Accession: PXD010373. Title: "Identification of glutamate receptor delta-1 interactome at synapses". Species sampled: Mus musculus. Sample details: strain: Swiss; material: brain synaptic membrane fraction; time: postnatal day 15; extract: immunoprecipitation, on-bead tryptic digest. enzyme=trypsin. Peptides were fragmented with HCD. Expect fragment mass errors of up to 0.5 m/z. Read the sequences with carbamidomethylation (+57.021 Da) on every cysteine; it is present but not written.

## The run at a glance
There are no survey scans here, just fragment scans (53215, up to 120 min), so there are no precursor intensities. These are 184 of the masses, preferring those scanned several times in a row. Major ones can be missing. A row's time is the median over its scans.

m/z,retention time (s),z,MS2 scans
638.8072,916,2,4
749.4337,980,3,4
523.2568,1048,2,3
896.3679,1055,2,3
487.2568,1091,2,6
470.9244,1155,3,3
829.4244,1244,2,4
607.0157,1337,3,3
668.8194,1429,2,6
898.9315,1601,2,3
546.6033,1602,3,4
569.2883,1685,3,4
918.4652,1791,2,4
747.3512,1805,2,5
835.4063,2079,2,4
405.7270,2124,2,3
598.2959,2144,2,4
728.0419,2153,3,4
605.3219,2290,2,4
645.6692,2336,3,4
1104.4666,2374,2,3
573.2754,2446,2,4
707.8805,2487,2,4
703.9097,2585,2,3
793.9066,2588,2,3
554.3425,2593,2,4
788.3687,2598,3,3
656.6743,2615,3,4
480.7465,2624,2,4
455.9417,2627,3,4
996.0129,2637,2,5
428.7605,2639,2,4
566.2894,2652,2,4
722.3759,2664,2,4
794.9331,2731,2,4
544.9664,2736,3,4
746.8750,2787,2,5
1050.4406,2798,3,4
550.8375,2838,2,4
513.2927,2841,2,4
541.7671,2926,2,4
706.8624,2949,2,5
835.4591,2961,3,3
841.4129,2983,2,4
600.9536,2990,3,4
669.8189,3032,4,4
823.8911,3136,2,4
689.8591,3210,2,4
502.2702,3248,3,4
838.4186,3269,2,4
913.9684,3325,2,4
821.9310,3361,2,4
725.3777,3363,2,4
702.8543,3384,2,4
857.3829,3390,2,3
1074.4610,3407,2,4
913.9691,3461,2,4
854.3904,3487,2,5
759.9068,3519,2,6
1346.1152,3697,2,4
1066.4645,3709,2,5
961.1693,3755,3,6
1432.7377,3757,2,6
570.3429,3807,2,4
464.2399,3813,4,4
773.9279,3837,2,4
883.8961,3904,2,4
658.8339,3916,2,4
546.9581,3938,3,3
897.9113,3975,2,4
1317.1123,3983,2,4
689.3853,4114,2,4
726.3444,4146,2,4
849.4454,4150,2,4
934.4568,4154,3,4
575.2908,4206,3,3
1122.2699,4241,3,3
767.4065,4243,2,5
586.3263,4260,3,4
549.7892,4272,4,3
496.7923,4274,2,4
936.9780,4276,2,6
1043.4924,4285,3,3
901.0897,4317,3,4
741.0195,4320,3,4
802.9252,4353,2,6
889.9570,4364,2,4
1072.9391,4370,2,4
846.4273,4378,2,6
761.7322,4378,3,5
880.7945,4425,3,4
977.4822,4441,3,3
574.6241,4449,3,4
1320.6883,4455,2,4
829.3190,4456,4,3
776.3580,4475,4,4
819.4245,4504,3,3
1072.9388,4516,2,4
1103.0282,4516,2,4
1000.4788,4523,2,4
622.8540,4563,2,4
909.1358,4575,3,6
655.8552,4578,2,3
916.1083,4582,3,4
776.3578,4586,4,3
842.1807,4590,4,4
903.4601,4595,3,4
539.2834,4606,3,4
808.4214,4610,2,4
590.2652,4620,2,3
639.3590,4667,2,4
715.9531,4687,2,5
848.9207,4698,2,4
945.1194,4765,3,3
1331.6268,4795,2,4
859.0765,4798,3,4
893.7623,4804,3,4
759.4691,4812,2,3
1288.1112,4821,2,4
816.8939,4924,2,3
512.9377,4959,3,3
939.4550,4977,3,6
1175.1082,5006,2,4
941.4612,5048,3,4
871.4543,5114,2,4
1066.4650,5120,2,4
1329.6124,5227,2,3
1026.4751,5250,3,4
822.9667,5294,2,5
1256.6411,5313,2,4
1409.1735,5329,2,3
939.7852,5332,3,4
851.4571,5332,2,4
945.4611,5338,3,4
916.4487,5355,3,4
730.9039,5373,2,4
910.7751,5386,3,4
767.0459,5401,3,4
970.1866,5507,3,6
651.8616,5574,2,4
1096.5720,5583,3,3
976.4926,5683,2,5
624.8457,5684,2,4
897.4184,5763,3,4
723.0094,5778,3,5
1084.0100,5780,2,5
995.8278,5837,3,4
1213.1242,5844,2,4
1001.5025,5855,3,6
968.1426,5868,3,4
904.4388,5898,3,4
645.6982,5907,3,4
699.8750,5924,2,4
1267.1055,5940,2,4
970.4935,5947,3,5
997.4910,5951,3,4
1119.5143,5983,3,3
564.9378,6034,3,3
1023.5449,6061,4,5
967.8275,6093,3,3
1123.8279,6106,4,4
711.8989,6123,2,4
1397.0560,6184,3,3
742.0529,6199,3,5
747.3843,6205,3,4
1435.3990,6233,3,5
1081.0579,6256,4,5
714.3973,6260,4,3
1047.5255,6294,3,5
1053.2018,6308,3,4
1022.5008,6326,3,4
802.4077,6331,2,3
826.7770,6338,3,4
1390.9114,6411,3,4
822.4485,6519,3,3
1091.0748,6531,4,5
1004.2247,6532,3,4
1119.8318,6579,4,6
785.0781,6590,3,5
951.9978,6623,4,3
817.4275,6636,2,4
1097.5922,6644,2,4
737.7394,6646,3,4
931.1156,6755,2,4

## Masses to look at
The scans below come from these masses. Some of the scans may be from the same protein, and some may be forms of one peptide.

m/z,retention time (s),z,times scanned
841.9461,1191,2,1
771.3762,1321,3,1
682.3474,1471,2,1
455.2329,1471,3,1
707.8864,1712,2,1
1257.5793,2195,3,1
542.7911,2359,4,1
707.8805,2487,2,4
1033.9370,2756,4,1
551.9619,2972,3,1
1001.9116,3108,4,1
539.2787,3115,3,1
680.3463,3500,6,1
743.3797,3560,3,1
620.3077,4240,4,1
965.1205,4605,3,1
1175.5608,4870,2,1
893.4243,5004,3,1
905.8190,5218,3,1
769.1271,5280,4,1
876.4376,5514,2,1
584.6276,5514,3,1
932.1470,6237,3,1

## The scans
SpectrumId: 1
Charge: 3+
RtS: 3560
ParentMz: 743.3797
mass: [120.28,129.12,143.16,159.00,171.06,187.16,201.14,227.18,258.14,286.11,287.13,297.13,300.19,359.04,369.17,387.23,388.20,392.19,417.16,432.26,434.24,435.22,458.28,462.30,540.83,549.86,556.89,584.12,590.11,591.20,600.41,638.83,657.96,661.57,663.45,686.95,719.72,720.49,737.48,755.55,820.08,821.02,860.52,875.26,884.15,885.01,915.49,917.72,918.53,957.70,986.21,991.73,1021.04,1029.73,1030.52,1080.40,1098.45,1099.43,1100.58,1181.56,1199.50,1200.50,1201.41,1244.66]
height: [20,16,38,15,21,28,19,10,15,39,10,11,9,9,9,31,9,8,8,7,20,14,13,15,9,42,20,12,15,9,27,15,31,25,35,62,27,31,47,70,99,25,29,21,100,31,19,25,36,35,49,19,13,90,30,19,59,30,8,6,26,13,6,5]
Proposed sequence: GLSGFQEALNVTSHRVEMPR
Reliability: 90%
Alternatives: none in contention
Protein: Traf2 and NCK-interacting protein kinase (Tnik, P83510)
Marked peaks: 884.15 is y15++ | 820.08 is y14++ | 1029.73 is y18++ | 755.55 is y13++ | 686.95 is y18+++ | 986.21 is y17++ | 737.48 is precursor-H2O+++ | 549.86 is b11-H2O++ | 143.16 is a2+ | 663.45 is y11++ | 957.70 is y16++ | 657.96 is y17+++ | 600.41 is b12-H2O++ | 171.06 is b2+ | 556.89 is y9++ | 120.28 is imm. F | 434.24 is a5+ | 590.11 is b6+ or y15+++ | 638.83 is y16+++ | 258.14 is b3+ | 462.30 is b5+ | 297.13 is b4-H2O+

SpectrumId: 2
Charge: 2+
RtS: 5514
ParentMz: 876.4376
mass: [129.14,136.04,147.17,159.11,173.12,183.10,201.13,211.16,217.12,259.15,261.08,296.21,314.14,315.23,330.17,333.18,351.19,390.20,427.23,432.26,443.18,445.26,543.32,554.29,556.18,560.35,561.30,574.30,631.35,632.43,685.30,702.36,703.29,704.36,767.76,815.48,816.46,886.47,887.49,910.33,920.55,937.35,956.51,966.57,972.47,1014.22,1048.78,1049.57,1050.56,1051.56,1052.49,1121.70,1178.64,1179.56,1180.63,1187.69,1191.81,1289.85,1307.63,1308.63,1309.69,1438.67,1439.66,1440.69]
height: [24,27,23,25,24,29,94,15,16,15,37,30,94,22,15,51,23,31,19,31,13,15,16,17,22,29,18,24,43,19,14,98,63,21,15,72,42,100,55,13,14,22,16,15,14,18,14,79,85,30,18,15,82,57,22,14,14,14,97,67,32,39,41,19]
Proposed sequence: EALMEEYAIAAQVWK
Reliability: 99%
Alternatives: none in contention
Protein: AMP deaminase 3 (Ampd3, O08739)
Marked peaks: 886.47 is y8+ | 702.36 is y6+ | 1307.63 is y11+ | 201.13 is b2+ | 314.14 is b3+ | 1050.56 is b9+ | 1178.64 is y10+ | 1049.57 is y9+ | 815.48 is y7+ | 1308.63 is y11+ iso1 | 1179.56 is y10+ iso1 | 887.49 is y8+ iso1 | 333.18 is y2+ | 631.35 is y5+ | 816.46 is y7+ iso1 | 1439.66 is y12+ iso1 | 1438.67 is y12+ | 432.26 is y3+ | 1051.56 is b9+ iso1 | 296.21 is b3-H2O+ | 560.35 is y4+ | 183.10 is b2-H2O+ | 136.04 is imm. Y | 159.11 is imm. W | 173.12 is a2+ | 574.30 is b5+ | 129.14 is y1-H2O+ | 147.17 is y1+ | 937.35 is b8+ | 556.18 is b5-H2O+ | 427.23 is b4-H2O+ | 632.43 is y5+ iso1 | 543.32 is y4-NH3+ | 445.26 is b4+ | 685.30 is b6-H2O+

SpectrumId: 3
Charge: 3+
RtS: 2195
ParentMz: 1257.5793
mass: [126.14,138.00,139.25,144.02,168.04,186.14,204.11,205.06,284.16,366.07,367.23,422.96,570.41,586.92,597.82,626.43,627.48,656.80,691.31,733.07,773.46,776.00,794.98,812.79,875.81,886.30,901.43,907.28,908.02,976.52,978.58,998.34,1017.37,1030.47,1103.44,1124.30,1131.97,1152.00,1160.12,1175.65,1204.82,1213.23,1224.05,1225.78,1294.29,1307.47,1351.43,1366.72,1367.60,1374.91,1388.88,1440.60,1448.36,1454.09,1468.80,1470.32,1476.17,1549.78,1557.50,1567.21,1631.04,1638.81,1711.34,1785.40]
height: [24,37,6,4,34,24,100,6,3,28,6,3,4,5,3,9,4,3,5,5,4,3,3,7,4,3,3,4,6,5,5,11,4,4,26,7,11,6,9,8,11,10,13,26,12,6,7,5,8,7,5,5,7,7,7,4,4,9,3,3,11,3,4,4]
Proposed sequence: unknown

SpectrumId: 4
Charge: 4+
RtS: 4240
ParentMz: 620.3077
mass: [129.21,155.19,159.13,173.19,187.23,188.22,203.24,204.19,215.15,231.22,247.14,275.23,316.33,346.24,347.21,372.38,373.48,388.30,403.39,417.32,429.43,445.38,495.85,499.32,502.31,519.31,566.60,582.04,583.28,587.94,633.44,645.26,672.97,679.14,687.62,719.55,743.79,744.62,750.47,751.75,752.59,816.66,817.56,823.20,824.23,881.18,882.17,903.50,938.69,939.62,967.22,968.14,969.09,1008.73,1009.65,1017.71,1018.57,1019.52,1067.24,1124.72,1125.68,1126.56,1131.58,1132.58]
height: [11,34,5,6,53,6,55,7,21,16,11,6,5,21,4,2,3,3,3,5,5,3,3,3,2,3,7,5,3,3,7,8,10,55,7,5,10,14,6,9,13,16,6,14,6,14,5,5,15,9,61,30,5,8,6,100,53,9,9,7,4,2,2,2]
Proposed sequence: VMDVTGDEEEEIKQEINMLKK
Reliability: 99%
Alternatives: none in contention
Protein: Traf2 and NCK-interacting protein kinase (Tnik, P83510)
Marked peaks: 1017.71 is y17++ | 967.22 is y16++ | 679.14 is y17+++ or y11-NH3++ | 203.24 is a2+ | 346.24 is b3+ | 231.22 is b2+ | 816.66 is y13++ | 938.69 is y15++ | 881.18 is y14++ | 129.21 is y1-H2O+ or y2-H2O++ | 1067.24 is y18++ | 751.75 is y12++ | 645.26 is y16+++ | 633.44 is y5+ | 687.62 is y11++ | 1124.72 is y19++ | 275.23 is y2+ | 388.30 is y3+ | 445.38 is b4+ | 519.31 is y4+ | 1131.58 is y9+ | 1132.58 is y9+ iso1

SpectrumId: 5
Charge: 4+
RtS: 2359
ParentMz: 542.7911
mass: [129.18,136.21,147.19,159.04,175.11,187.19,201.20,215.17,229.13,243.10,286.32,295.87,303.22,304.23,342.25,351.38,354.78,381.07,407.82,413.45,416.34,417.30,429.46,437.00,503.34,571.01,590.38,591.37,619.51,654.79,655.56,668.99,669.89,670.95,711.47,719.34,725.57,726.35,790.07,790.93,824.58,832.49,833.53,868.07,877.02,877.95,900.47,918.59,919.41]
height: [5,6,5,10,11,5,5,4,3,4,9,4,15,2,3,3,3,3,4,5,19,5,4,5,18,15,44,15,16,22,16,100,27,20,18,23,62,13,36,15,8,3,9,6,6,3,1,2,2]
Proposed sequence: ASNPDLRRTEPVLESSLQR
Reliability: 99%
Alternatives: none in contention
Protein: Traf2 and NCK-interacting protein kinase (Tnik, P83510)
Marked peaks: 668.99 is b12++ | 725.57 is b13++ | 590.38 is y5+ | 790.07 is b14++ | 719.34 is y6+ | 416.34 is y3+ | 503.34 is y4+ | 619.51 is b11++ | 303.22 is y2+ | 571.01 is b10++ | 591.37 is y5+ iso1 | 175.11 is y1+ | 159.04 is b2+ | 833.53 is b15++ or y14-H2O++ | 824.58 is b15-H2O++ | 868.07 is b16-H2O++ | 877.02 is b16++ | 417.30 is y3+ iso1 | 295.87 is y5++ | 832.49 is y7+ | 342.25 is a4+

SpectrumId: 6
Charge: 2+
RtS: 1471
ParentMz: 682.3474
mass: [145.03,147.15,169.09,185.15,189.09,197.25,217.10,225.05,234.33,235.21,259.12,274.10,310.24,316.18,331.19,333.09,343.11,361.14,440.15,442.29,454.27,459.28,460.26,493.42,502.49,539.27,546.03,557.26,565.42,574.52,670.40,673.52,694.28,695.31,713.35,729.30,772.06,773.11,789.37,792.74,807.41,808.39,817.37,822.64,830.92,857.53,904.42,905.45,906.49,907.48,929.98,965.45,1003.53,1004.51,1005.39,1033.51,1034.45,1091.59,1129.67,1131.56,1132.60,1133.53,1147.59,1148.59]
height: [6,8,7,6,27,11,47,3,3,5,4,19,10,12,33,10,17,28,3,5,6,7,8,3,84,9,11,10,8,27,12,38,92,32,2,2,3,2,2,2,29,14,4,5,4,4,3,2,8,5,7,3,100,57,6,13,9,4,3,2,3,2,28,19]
Proposed sequence: SEGSPVLPHEPSK
Reliability: 99%
Alternatives: none in contention
Protein: Traf2 and NCK-interacting protein kinase (Tnik, P83510)
Marked peaks: 1003.53 is y9+ | 694.28 is y6+ | 502.49 is y9++ | 1004.51 is y9+ iso1 | 217.10 is b2+ | 673.52 is precursor-H2O++ | 331.19 is y3+ | 695.31 is y6+ iso1 | 807.41 is y7+ | 361.14 is b4+ | 1147.59 is y11+ | 189.09 is a2+ | 574.52 is y11++ | 274.10 is b3+ | 1148.59 is y11+ iso1 | 343.11 is b4-H2O+ | 808.39 is y7+ iso1 | 1033.51 is b10+ | 670.40 is b7+ | 546.03 is y10++ | 557.26 is b6+ | 333.09 is a4+ | 539.27 is b6-H2O+ | 1034.45 is b10+ iso1 | 906.49 is y8+ | 565.42 is y11-H2O++ | 147.15 is y1+ | 460.26 is y4+ | 907.48 is y8+ iso1 | 442.29 is y4-H2O+ | 440.15 is b5-H2O+ | 904.42 is b9+ | 1129.67 is y11-H2O+ | 789.37 is y7-H2O+

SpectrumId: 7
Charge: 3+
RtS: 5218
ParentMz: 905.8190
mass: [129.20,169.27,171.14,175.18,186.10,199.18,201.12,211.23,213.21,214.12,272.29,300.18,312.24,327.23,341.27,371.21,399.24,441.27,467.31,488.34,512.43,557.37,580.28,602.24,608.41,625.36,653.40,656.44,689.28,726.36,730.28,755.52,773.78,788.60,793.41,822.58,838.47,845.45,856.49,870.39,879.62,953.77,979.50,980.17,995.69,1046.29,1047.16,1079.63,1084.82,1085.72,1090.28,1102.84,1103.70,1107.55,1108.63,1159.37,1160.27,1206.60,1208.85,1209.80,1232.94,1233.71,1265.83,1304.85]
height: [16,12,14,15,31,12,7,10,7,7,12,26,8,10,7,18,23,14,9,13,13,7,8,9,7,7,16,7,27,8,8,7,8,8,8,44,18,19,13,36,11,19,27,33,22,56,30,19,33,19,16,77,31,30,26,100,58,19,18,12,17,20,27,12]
Proposed sequence: GQNVLLTENAEVKLVDFGVSAQLDR
Reliability: 99%
Alternatives: none in contention
Protein: Traf2 and NCK-interacting protein kinase (Tnik, P83510) (or a close relative)
Marked peaks: 1159.37 is y21++ | 1102.84 is y20++ | 1046.29 is y19++ | 186.10 is b2+ | 1107.55 is y10+ | 689.28 is y6+ | 1265.83 is y23++ | 300.18 is b3+ | 1108.63 is y10+ iso1 | 399.24 is b4+ | 995.69 is y18++ | 845.45 is y8+ | 1206.60 is y11+ | 1208.85 is y22++ | 838.47 is y15++ or b8-NH3+ | 371.21 is a4+ | 175.18 is y1+ | 512.43 is b5+ | 602.24 is y5+ | 726.36 is b7+ | 608.41 is b6-NH3+ | 755.52 is b14++ | 625.36 is b6+

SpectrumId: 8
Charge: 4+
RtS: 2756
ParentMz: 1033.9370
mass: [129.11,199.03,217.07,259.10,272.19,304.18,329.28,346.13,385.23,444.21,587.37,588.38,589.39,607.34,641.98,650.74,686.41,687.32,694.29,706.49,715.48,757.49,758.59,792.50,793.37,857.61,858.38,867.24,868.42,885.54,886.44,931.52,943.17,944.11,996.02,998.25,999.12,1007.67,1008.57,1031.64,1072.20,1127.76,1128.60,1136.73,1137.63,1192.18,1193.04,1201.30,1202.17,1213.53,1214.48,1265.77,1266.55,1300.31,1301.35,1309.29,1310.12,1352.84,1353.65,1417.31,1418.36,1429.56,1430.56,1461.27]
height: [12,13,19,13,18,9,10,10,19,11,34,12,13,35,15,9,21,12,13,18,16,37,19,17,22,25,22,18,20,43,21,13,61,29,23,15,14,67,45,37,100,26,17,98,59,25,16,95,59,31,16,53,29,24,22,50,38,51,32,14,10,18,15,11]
Proposed sequence: KVTDYSSSSEESESSEEEEEDGESETHDGTVAVSDIPR
Reliability: 99%
Alternatives: none in contention
Protein: Traf2 and NCK-interacting protein kinase (Tnik, P83510)
Marked peaks: 1072.20 is y20++ | 1136.73 is y21++ | 1201.30 is y22++ | 1007.67 is y19++ | 943.17 is y18++ | 1265.77 is y23++ | 1352.84 is y25++ | 1309.29 is y24++ | 885.54 is y17++ | 757.49 is y7+ | 607.34 is b5+ | 587.37 is y5+ | 1213.53 is b11+ | 1192.18 is y22-H2O++ | 996.02 is b18++ | 686.41 is y6+ | 868.42 is b8+ | 758.59 is y7+ iso1 | 385.23 is y3+ | 1429.56 is b13+ | 272.19 is y2+ | 792.50 is y15++ | 1214.48 is b11+ iso1 | 715.48 is b13++ | 1430.56 is b13+ iso1 | 1417.31 is y26++ | 694.29 is b6+ | 589.39 is b5-H2O+ | 931.52 is b17++ | 687.32 is y6+ iso1 | 588.38 is y5+ iso1 | 444.21 is b4+ | 329.28 is b3+ | 650.74 is b12++ | 304.18 is b5++

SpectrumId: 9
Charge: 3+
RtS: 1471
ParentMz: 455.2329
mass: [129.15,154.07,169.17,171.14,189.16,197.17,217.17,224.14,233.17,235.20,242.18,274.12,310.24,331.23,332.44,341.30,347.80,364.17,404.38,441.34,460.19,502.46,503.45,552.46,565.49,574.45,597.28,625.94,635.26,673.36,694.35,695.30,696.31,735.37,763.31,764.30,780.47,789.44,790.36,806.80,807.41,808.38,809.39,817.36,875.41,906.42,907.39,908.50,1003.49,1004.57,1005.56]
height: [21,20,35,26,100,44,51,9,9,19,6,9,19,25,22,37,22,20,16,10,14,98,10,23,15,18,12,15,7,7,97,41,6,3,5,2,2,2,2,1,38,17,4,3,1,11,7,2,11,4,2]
The same neutral mass as scan 6, in a different charge state and at about the same time. The peaks in common include that scan's y3+, y4+, y6+, y7+, y8+, y9+, y9++ and y11++.
Proposed sequence: SEGSPVLPHEPSK
Reliability: 99%
Alternatives: none in contention
Protein: Traf2 and NCK-interacting protein kinase (Tnik, P83510)
Marked peaks: 189.16 is a2+ | 502.46 is y9++ | 694.35 is y6+ | 217.17 is b2+ | 695.30 is y6+ iso1 | 807.41 is y7+ | 331.23 is y3+ | 347.80 is y6++ | 129.15 is y1-H2O+ | 364.17 is y10+++ | 574.45 is y11++ | 808.38 is y7+ iso1 | 404.38 is y7++ | 565.49 is y11-H2O++ or b11++ | 460.19 is y4+ | 597.28 is y5+ | 1003.49 is y9+ | 906.42 is y8+ | 274.12 is b3+ | 907.39 is y8+ iso1 | 1004.57 is y9+ iso1 | 789.44 is y7-H2O+

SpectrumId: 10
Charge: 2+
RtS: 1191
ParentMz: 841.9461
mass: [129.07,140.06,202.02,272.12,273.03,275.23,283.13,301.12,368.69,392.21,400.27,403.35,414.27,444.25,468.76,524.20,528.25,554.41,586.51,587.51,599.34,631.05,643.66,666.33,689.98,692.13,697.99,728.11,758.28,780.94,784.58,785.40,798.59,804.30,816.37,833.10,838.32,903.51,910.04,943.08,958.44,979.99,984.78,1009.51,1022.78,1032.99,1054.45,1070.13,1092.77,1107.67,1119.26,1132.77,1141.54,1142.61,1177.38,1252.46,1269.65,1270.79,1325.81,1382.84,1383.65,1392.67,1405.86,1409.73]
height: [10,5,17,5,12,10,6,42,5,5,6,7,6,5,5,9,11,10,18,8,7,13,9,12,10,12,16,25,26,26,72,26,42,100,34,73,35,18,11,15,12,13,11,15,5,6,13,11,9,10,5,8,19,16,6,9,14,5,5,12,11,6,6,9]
Proposed sequence: NSVLQSGLSHQEKQK
Reliability: 99%
Alternatives: none in contention
Protein: AMP deaminase 3 (Ampd3, O08739)
Marked peaks: 833.10 is precursor-H2O++ | 784.58 is y14++ | 301.12 is b3+ | 1141.54 is y10+ | 202.02 is b2+ | 1142.61 is y10+ iso1 | 1269.65 is y11+ | 1054.45 is y9+ | 692.13 is y12++ | 273.03 is a3+ | 528.25 is y9++ | 275.23 is y2+ | 129.07 is y1-H2O+ | 524.20 is b5-H2O+ | 403.35 is y3+ | 414.27 is b4+ | 283.13 is b3-H2O+ | 1270.79 is y11+ iso1

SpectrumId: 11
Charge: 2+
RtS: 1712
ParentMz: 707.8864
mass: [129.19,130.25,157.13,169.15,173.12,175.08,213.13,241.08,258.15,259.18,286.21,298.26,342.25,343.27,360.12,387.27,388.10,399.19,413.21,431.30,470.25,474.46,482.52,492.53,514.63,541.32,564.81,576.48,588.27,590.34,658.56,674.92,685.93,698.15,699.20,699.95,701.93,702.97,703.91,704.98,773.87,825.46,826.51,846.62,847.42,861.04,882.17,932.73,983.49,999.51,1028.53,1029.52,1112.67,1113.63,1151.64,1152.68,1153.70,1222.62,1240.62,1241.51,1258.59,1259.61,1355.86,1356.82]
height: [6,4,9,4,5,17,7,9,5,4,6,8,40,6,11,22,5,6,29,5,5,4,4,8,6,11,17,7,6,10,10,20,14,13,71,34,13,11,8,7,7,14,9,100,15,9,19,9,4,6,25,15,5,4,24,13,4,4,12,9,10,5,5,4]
Compared with scan 5, this peptide measures about 753.38 Da lighter. Recurring here: scan 5's y1+ and y5+. Moved by the same mass, divided by the ion's charge: that scan's b14++ to 413.21 (b7++ here).
Proposed sequence: RTEPVLESSLQR
Reliability: 99%
Alternatives: none in contention
Protein: Traf2 and NCK-interacting protein kinase (Tnik, P83510)
Marked peaks: 699.20 is precursor-H2O++ | 413.21 is b7++ | 1028.53 is y9+ | 387.27 is b3+ | 175.08 is y1+ | 1029.52 is y9+ iso1 | 825.46 is b7+ | 1240.62 is b11+ | 360.12 is y6++ | 1258.59 is y11+ | 590.34 is y5+ | 1241.51 is b11+ iso1 | 241.08 is b2-NH3+ | 157.13 is y1-H2O+ | 826.51 is b7+ iso1 | 129.19 is a1+ | 999.51 is b9+ | 399.19 is y3-NH3+ | 286.21 is y2-NH3+ | 258.15 is b2+ | 1259.61 is y11+ iso1 | 388.10 is b3+ iso1 | 1112.67 is b10+ | 1222.62 is b11-H2O+ | 1113.63 is b10+ iso1

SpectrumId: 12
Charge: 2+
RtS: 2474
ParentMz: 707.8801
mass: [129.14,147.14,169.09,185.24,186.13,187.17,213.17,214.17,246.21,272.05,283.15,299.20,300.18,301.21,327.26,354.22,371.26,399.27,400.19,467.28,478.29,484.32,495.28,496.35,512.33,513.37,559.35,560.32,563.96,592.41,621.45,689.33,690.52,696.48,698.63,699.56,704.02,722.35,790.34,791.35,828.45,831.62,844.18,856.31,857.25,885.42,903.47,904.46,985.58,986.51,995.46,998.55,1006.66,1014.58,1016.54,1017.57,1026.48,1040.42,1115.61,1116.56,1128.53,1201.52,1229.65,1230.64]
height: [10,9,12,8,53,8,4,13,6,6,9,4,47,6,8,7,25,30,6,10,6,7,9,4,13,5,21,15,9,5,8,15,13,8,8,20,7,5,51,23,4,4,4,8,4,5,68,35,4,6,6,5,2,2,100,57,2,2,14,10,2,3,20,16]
Compared with scan 7, this peptide measures about 1300.69 Da lighter. Recurring here: that scan's b2+, b3+, b4+ and b5+.
Proposed sequence: GQNVLLTENAEVK
Reliability: 99%
Alternatives: none in contention
Protein: Traf2 and NCK-interacting protein kinase (Tnik, P83510) (or a close relative)
Marked peaks: 1016.54 is y9+ | 903.47 is y8+ | 1017.57 is y9+ iso1 | 186.13 is b2+ | 790.34 is y7+ | 300.18 is b3+ | 904.46 is y8+ iso1 | 399.27 is b4+ | 371.26 is a4+ | 791.35 is y7+ iso1 | 1229.65 is y11+ | 1230.64 is y11+ iso1 | 689.33 is y6+ | 560.32 is y5+ | 1115.61 is y10+ | 512.33 is b5+ | 169.09 is b2-NH3+ | 129.14 is y1-H2O+ | 1116.56 is y10+ iso1 | 495.28 is b5-NH3+ | 283.15 is b3-NH3+ | 147.14 is y1+ | 484.32 is a5+ | 400.19 is b4+ iso1 | 272.05 is a3+ | 246.21 is y2+ | 998.55 is y9-H2O+ | 885.42 is y8-H2O+ | 513.37 is b5+ iso1 | 1040.42 is b10+

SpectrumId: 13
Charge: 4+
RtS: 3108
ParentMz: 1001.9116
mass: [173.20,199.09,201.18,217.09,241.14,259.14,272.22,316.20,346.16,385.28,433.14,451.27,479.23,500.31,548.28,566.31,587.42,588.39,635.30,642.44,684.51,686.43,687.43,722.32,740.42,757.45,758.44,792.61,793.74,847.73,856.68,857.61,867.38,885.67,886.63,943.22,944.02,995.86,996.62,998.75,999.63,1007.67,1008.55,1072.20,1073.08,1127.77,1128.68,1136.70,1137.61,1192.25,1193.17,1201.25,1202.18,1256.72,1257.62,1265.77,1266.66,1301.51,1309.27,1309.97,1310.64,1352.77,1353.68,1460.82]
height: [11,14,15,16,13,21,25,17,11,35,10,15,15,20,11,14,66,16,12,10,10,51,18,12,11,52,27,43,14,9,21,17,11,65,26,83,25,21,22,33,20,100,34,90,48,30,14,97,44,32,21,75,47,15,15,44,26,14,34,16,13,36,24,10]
Compared with scan 8, the neutral mass is about 128.10 Da lighter. Recurring here: scan 8's y18++, y19++, y20++, y21++, y22++, y23++, y24++ and y25++. Shifted by that mass: scan 8's b3+ to 201.18 (b2+ here), b4+ to 316.20 (b3+ here), b5+ to 479.23 (b4+ here), b6+ to 566.31 (b5+ here), b13+ to 1301.51 (b12+ here).
Proposed sequence: VTDYSSSSEESESSEEEEEDGESETHDGTVAVSDIPR
Reliability: 99%
Alternatives: none in contention
Protein: Traf2 and NCK-interacting protein kinase (Tnik, P83510)
Marked peaks: 1007.67 is y19++ | 1136.70 is y21++ | 1072.20 is y20++ | 943.22 is y18++ | 1201.25 is y22++ | 587.42 is y5+ | 885.67 is y17++ | 757.45 is y7+ | 686.43 is y6+ | 1265.77 is y23++ | 792.61 is y15++ | 1352.77 is y25++ | 385.28 is y3+ | 1309.27 is y24++ | 758.44 is y7+ iso1 | 1266.66 is y12+ | 272.22 is y2+ | 996.62 is b18++ or y10-H2O+ | 500.31 is y4+ | 687.43 is y6+ iso1 | 316.20 is b3+ | 588.39 is y5+ iso1 | 451.27 is a4+ | 201.18 is b2+ | 1256.72 is y23-H2O++ | 479.23 is b4+ | 1301.51 is b12+ | 566.31 is b5+ | 1310.64 is b24-H2O++ | 635.30 is b6-H2O+ | 722.32 is b7-H2O+ | 548.28 is b5-H2O+ | 173.20 is a2+ | 740.42 is b7+ or y7-NH3+ | 1460.82 is y27++ | 684.51 is y13++

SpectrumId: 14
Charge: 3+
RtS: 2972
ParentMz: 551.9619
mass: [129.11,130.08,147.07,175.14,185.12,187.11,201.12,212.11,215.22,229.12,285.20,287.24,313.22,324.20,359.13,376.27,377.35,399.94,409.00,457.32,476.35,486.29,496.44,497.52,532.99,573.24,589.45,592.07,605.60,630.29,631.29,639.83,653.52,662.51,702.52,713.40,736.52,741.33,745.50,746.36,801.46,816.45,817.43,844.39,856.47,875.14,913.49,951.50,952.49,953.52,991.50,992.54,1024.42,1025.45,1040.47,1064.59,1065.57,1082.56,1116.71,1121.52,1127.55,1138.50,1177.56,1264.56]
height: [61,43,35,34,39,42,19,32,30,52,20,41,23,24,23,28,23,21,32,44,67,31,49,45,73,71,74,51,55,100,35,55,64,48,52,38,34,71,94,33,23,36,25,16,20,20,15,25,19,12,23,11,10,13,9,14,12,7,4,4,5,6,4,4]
Proposed sequence: NNFTLLTNLHGAPNK
Reliability: 99%
Alternatives: none in contention
Protein: Phosphodiesterase (Pde4b, B1AWC9)
Marked peaks: 589.45 is y11++ | 532.99 is y10++ | 476.35 is y9++ | 129.11 is y1-H2O+ | 639.83 is y12++ | 229.12 is b2+ | 713.40 is y13++ | 147.07 is y1+ | 736.52 is y7+ | 486.29 is y5+ | 215.22 is y4++ | 376.27 is b3+ | 951.50 is y9+ | 359.13 is b3-NH3+ | 201.12 is a2+ | 952.49 is y9+ iso1 | 1064.59 is y10+ | 1065.57 is y10+ iso1 | 1177.56 is y11+

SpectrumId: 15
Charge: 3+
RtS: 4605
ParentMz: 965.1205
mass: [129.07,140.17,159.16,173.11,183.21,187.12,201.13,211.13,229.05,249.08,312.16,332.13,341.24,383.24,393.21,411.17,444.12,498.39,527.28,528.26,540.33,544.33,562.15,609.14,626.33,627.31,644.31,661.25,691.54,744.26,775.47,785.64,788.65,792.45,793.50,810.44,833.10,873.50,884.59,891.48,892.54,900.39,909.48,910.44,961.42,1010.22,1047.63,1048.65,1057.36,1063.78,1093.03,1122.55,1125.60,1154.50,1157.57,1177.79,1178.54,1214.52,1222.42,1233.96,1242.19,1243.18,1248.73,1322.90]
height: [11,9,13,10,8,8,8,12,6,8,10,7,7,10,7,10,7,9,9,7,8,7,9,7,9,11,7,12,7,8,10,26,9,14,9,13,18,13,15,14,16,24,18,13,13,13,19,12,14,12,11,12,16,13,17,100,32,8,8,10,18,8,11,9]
Proposed sequence: [Gln->pyro-Glu]-QLSVEPYSQEEAERAAGMGSYVQPQR
Reliability: 90%
Alternatives: none in contention
Protein: Zinc finger protein 593 (Znf593, Q9DB42)
Marked peaks: 1177.79 is y21++ | 785.64 is y21+++ | 1047.63 is y19++ | 1242.19 is y22++ | 1122.55 is y10+ | 627.31 is y5+ | 411.17 is b4+ | 383.24 is y3-NH3+ or a4+ | 775.47 is y14++ | 312.16 is b3+ | 540.33 is b5+ | 393.21 is b4-H2O+ | 444.12 is b8++

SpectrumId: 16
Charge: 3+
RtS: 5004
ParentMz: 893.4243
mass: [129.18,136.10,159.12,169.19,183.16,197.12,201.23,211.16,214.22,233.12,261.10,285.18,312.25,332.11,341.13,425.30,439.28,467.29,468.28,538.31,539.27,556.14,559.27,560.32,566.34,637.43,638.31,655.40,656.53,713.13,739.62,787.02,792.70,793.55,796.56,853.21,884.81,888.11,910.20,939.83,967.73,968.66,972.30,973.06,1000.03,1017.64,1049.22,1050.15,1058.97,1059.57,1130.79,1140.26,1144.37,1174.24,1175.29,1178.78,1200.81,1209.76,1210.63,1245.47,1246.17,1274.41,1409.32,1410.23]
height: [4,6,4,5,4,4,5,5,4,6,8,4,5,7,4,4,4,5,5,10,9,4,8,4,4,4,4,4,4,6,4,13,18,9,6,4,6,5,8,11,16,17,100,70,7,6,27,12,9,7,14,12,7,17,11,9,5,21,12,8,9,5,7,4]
Proposed sequence: MEASYYDNIIEQQRLEPEFFR
Reliability: 99%
Alternatives: none in contention
Protein: Dedicator of cytokinesis protein 3 (Dock3, Q8CIQ7)
Marked peaks: 1049.22 is y16++ | 1209.76 is y19++ | 1174.24 is y18++ | 967.73 is y15++ | 1130.79 is y17++ | 261.10 is b2+ | 910.20 is y14++ | 332.11 is b3+ | 136.10 is imm. Y | 796.56 is y12++ | 233.12 is a2+ | 1274.41 is y20++ | 853.21 is y13++

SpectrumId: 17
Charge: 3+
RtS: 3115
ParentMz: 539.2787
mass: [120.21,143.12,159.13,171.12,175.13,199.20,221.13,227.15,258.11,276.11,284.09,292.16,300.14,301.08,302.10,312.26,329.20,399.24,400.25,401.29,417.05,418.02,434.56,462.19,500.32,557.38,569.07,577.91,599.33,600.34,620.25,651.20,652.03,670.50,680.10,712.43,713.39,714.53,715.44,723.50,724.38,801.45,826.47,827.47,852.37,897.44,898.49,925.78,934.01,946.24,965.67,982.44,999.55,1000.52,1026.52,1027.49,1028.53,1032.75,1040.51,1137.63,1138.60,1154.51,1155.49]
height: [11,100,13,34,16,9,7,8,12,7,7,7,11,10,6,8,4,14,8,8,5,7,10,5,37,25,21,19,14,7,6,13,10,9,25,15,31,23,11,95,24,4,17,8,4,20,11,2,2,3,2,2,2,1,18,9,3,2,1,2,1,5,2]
Against scan 1, this peptide measures about 612.30 Da lighter. The peaks in common include that scan's b2+, b3+ and b5+. Moved by the same mass, divided by the ion's charge: that scan's y15++ to 577.91 (y10++ here), y16++ to 651.20 (y11++ here), y16+++ to 434.56 (y11+++ here), y17++ to 680.10 (y12++ here), y18++ to 723.50 (y13++ here).
Proposed sequence: GLSGFQEALNVTSHR
Reliability: 99%
Alternatives: none in contention
Protein: Traf2 and NCK-interacting protein kinase (Tnik, P83510)
Marked peaks: 143.12 is a2+ | 723.50 is y13++ | 500.32 is y4+ | 171.12 is b2+ | 713.39 is y6+ | 680.10 is y12++ | 897.44 is y8+ | 577.91 is y10++ | 1026.52 is y9+ | 826.47 is y7+ | 175.13 is y1+ | 712.43 is b14-H2O++ | 599.33 is y5+ | 399.24 is y3+ | 651.20 is y11++ | 258.11 is b3+ | 300.14 is y5++ or y8+++ | 120.21 is imm. F | 898.49 is y8+ iso1 | 434.56 is y11+++ | 1027.49 is y9+ iso1 | 312.26 is y2+ | 827.47 is y7+ iso1 | 462.19 is b5+ | 1154.51 is y10+ | 1137.63 is y10-NH3+ | 999.55 is b10-H2O+ | 1155.49 is y10+ iso1 | 1138.60 is y10-NH3+ iso1

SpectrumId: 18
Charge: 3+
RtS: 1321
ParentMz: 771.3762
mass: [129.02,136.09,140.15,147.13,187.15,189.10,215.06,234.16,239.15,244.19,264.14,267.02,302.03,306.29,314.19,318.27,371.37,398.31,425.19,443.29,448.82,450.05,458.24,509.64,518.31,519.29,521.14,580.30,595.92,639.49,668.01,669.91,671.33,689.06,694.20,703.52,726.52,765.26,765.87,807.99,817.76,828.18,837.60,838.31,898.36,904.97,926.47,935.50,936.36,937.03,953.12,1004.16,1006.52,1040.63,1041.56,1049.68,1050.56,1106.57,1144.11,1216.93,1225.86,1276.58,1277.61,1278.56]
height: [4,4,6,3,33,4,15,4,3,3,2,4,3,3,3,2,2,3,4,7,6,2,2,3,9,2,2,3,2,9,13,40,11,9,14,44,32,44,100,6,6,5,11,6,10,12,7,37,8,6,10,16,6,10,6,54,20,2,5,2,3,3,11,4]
Proposed sequence: TISSSSERGSSPTHSATPVHTSV
Reliability: 90%
Alternatives: none in contention
Protein: Phosphatidylinositol-3-phosphate phosphatase MTMR1 (Mtmr1, Q9Z2C4)
Marked peaks: 1049.68 is y21++ | 765.26 is precursor-H2O+++ | 703.52 is b21+++ | 669.91 is b20+++ | 935.50 is b19++ | 187.15 is a2+ | 1004.16 is b20++ | 215.06 is b2+ | 694.20 is y21-H2O+++ | 1277.61 is b13+ | 837.60 is b17++ | 671.33 is y20+++ | 898.36 is y9+ | 1040.63 is y21-H2O++ | 639.49 is b13++ or y6+ | 518.31 is y10++ | 443.29 is y4+ | 1278.56 is b13+ iso1 | 302.03 is b3+ | 306.29 is y3+ | 458.24 is b5-H2O+

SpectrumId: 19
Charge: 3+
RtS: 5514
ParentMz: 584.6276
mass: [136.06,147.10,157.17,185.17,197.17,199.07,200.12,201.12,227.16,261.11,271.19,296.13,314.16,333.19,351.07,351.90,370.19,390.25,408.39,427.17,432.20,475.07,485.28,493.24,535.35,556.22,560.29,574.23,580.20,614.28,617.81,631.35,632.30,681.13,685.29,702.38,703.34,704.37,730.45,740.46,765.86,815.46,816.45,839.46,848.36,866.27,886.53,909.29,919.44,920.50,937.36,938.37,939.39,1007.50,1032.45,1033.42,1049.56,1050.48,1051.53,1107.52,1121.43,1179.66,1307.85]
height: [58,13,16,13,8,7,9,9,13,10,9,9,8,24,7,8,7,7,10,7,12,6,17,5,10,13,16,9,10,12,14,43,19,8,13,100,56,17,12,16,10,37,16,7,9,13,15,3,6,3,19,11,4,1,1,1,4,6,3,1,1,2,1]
The same neutral mass as scan 2, at another charge and at about the same time. Recurring here: that scan's y2+, y3+, y4+, y5+, y6+, y7+, y8+ and y9+.
Proposed sequence: EALMEEYAIAAQVWK
Reliability: 99%
Alternatives: none in contention
Protein: AMP deaminase 3 (Ampd3, O08739)
Marked peaks: 702.38 is y6+ | 136.06 is imm. Y | 631.35 is y5+ | 815.46 is y7+ | 333.19 is y2+ | 937.36 is b8+ | 632.30 is y5+ iso1 | 816.45 is y7+ iso1 | 560.29 is y4+ | 886.53 is y8+ | 556.22 is b5-H2O+ | 685.29 is b6-H2O+ | 866.27 is b7+ | 147.10 is y1+ | 432.20 is y3+ | 614.28 is y5-NH3+ | 938.37 is b8+ iso1 | 408.39 is y7++ | 848.36 is b7-H2O+ | 574.23 is b5+ | 296.13 is b3-H2O+ | 351.90 is y6++ | 314.16 is b3+ | 427.17 is b4-H2O+ | 1050.48 is b9+ | 919.44 is b8-H2O+ | 1049.56 is y9+ | 920.50 is b8-H2O+ iso1 | 1051.53 is b9+ iso1 | 1121.43 is b10+

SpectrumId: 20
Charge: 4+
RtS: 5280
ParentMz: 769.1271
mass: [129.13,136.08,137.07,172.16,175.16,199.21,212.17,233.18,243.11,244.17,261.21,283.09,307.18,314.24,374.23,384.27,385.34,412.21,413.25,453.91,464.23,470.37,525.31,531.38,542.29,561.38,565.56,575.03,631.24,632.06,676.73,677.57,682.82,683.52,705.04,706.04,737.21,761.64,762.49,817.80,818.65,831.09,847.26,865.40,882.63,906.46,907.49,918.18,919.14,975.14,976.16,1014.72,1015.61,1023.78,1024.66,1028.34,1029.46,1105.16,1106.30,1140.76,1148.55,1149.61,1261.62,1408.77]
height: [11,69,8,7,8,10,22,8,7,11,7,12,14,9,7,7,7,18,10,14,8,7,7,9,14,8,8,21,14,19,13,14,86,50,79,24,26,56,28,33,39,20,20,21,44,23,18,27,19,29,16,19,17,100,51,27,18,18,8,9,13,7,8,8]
Proposed sequence: GGGYENESAYPNAELIFLEIHNIHVMR
Reliability: 99%
Alternatives: none in contention
Protein: Phosphatidylinositol-3-phosphate phosphatase MTMR1 (Mtmr1, Q9Z2C4)
Marked peaks: 1023.78 is y17++ | 682.82 is y17+++ | 705.04 is y11++ | 136.08 is imm. Y | 761.64 is y12++ | 882.63 is y14++ | 817.80 is y13++ | 975.14 is y16++ | 1028.34 is b10+ | 918.18 is y15++ | 737.21 is y18+++ | 906.46 is y7+ | 865.40 is b9+ | 575.03 is y9++ | 847.26 is b9-H2O+ | 1014.72 is y17-H2O++ | 1105.16 is y18++ | 1029.46 is b10+ iso1 | 542.29 is y4+ | 453.91 is y7++ | 307.18 is a4+ | 1148.55 is y9+ | 1140.76 is y19++ | 175.16 is y1+ | 1261.62 is y10+ | 1408.77 is y11+ | 464.23 is b5+ | 525.31 is y4-NH3+ | 1149.61 is y9+ iso1 | 172.16 is b3+

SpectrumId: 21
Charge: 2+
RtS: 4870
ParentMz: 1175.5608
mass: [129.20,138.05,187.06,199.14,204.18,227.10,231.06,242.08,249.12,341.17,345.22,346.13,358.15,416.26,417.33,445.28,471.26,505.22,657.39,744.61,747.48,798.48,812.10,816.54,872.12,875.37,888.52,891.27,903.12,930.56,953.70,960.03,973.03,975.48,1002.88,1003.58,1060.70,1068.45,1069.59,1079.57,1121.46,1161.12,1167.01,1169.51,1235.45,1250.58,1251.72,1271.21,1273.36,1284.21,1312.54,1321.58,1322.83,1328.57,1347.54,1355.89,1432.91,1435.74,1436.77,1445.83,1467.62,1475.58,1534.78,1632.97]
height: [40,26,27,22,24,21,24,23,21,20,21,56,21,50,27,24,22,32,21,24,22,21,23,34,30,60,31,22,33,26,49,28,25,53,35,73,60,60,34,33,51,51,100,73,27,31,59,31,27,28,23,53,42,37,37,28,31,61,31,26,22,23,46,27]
Against scan 4, this peptide measures about 128.09 Da lighter. Recurring here: scan 4's b2+, b3+ and b4+. Shifted by that mass, divided by the ion's charge: that scan's y5+ to 505.22 (y4+ here), y9+ to 1003.58 (y8+ here), y16++ to 903.12 (y15++ here), y17++ to 953.70 (y16++ here), y18++ to 1002.88 (y17++ here).
Proposed sequence: VMDVTGDEEEEIKQEINMLK
Reliability: 90%
Alternatives: none in contention
Protein: Traf2 and NCK-interacting protein kinase (Tnik, P83510)
Marked peaks: 1003.58 is y8+ | 1060.70 is y18++ | 875.37 is y7+ | 346.13 is b3+ | 953.70 is y16++ | 129.20 is y1-H2O+ | 1347.54 is b12+ | 1002.88 is y17++ | 903.12 is y15++ | 505.22 is y4+ | 1632.97 is y13+ | 231.06 is b2+ | 445.28 is b4+ | 242.08 is y2-H2O+ | 1475.58 is b13+ | 747.48 is y6+

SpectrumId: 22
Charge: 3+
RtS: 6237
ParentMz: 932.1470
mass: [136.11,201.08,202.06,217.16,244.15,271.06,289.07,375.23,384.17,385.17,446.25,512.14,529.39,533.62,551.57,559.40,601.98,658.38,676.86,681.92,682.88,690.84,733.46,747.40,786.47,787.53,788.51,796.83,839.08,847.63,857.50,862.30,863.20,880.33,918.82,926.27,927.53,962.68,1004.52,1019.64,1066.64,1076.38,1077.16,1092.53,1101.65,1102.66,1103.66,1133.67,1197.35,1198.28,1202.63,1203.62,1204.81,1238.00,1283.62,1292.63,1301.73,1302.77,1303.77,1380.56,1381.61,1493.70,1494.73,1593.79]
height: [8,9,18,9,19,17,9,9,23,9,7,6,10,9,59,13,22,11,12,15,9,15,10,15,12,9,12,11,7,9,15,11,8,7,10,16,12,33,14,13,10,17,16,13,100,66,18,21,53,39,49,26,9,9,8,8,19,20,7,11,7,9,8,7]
Proposed sequence: NSSLPSEQHGDDLIVTPFAQVLASLR
Reliability: 99%
Alternatives: none in contention
Protein: Phosphodiesterase (Pde4b, B1AWC9)
Marked peaks: 1101.65 is y10+ | 1102.66 is y10+ iso1 | 551.57 is y10++ | 1197.35 is y22++ | 1202.63 is y11+ | 1203.62 is y11+ iso1 | 384.17 is b4-H2O+ | 601.98 is y11++ | 1301.73 is y12+ | 202.06 is b2+ | 271.06 is b3-H2O+ or y2-NH3+ | 926.27 is precursor-H2O+++ | 690.84 is b13++ | 681.92 is b13-H2O++ | 747.40 is b14++ | 857.50 is y8+ | 1004.52 is y9+ | 559.40 is y5+ | 786.47 is y7+ | 658.38 is y6+ | 796.83 is b15++ | 1380.56 is b13+ | 847.63 is b16++ | 375.23 is y3+ | 1493.70 is b14+ | 289.07 is b3+ | 1494.73 is b14+ iso1 | 446.25 is y4+ | 1381.61 is b13+ iso1

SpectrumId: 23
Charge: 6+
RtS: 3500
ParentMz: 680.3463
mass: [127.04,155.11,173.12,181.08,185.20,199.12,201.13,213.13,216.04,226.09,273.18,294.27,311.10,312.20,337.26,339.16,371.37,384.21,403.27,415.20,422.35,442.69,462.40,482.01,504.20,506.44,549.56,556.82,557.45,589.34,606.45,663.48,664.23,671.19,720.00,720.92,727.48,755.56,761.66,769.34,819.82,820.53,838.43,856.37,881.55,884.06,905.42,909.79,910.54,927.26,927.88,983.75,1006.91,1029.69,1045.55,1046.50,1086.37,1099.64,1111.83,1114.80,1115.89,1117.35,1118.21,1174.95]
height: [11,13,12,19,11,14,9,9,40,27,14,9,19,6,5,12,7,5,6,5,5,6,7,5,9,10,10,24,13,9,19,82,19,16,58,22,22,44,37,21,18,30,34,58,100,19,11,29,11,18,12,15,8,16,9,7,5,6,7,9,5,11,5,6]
Proposed sequence: SQGPALTASQSVHEQPTKGLSGFQEALNVTSHRVEMPR at M+2
Reliability: 85%
Alternatives: SQGPALTASQSVHEQ[Deamidated]PTKGLSGFQEALNVTSHRVEMPR at M+1 (5%)
Either deamidation, or the instrument picked a heavier isotope.
Protein: Traf2 and NCK-interacting protein kinase (Tnik, P83510)
Marked peaks (top candidate): 663.48 is y11++ | 720.00 is y12++ | 856.37 is b25+++ | 755.56 is y13++ | 216.04 is b2+ | 761.66 is b15++ | 556.82 is y9++ | 769.34 is y6-H2O+ | 606.45 is y10++ | 884.06 is y15++ | 819.82 is y22+++ or y14++ | 1029.69 is y18++ | 983.75 is y26+++ | 273.18 is b3+ | 199.12 is b2-NH3+ | 1117.35 is y30+++ | 506.44 is y8++ | 1114.80 is y20++ | 1099.64 is a12+ | 1174.95 is y32+++ | 403.27 is y3+ | 1086.37 is y19++

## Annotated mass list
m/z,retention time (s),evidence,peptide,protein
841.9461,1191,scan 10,NSVLQSGLSHQEKQK,Ampd3
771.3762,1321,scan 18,TISSSSERGSSPTHSATPVHTSV,Mtmr1
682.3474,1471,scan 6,SEGSPVLPHEPSK,Tnik
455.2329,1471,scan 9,SEGSPVLPHEPSK,Tnik
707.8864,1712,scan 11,RTEPVLESSLQR,Tnik
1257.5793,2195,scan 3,no label,-
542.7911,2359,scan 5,ASNPDLRRTEPVLESSLQR,Tnik
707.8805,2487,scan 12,GQNVLLTENAEVK,Tnik (or a close relative)
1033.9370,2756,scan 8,KVTDYSSSSEESESSEEEEEDGESETHDGTVAVSDIPR,Tnik
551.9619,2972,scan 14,NNFTLLTNLHGAPNK,Pde4b
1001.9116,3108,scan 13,VTDYSSSSEESESSEEEEEDGESETHDGTVAVSDIPR,Tnik
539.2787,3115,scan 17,GLSGFQEALNVTSHR,Tnik
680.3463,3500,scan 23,SQGPALTASQSVHEQPTKGLSGFQEALNVTSHRVEMPR at M+2,Tnik
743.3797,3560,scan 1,GLSGFQEALNVTSHRVEMPR,Tnik
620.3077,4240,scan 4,VMDVTGDEEEEIKQEINMLKK,Tnik
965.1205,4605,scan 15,[Gln->pyro-Glu]-QLSVEPYSQEEAERAAGMGSYVQPQR,Znf593
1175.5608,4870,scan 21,VMDVTGDEEEEIKQEINMLK,Tnik
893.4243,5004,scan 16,MEASYYDNIIEQQRLEPEFFR,Dock3
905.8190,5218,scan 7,GQNVLLTENAEVKLVDFGVSAQLDR,Tnik (or a close relative)
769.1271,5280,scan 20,GGGYENESAYPNAELIFLEIHNIHVMR,Mtmr1
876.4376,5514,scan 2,EALMEEYAIAAQVWK,Ampd3
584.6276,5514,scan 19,EALMEEYAIAAQVWK,Ampd3
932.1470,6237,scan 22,NSSLPSEQHGDDLIVTPFAQVLASLR,Pde4b

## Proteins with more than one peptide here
- Scans 1, 4, 5, 6, 7, 8, 9, 11, 12, 13, 17, 21 and 23: 12 peptides of Traf2 and NCK-interacting protein kinase (Tnik, P83510). These scans cover residues 55-75, 156-180, 571-608, 677-695, 737-749 and 788-825 of its 1323 residues. 2 of the peptides could also come from a close relative.
- Scans 2, 10 and 19: 2 peptides of AMP deaminase 3 (Ampd3, O08739). These scans cover residues 672-686 and 698-712 of its 766 residues.
- Scans 14 and 22: 2 peptides of Phosphodiesterase (Pde4b, B1AWC9). These scans cover residues 152-177 and 181-195 of its 736 residues.
- Scans 18 and 20: 2 peptides of Phosphatidylinositol-3-phosphate phosphatase MTMR1 (Mtmr1, Q9Z2C4). These scans cover residues 359-385 and 647-669 of its 669 residues.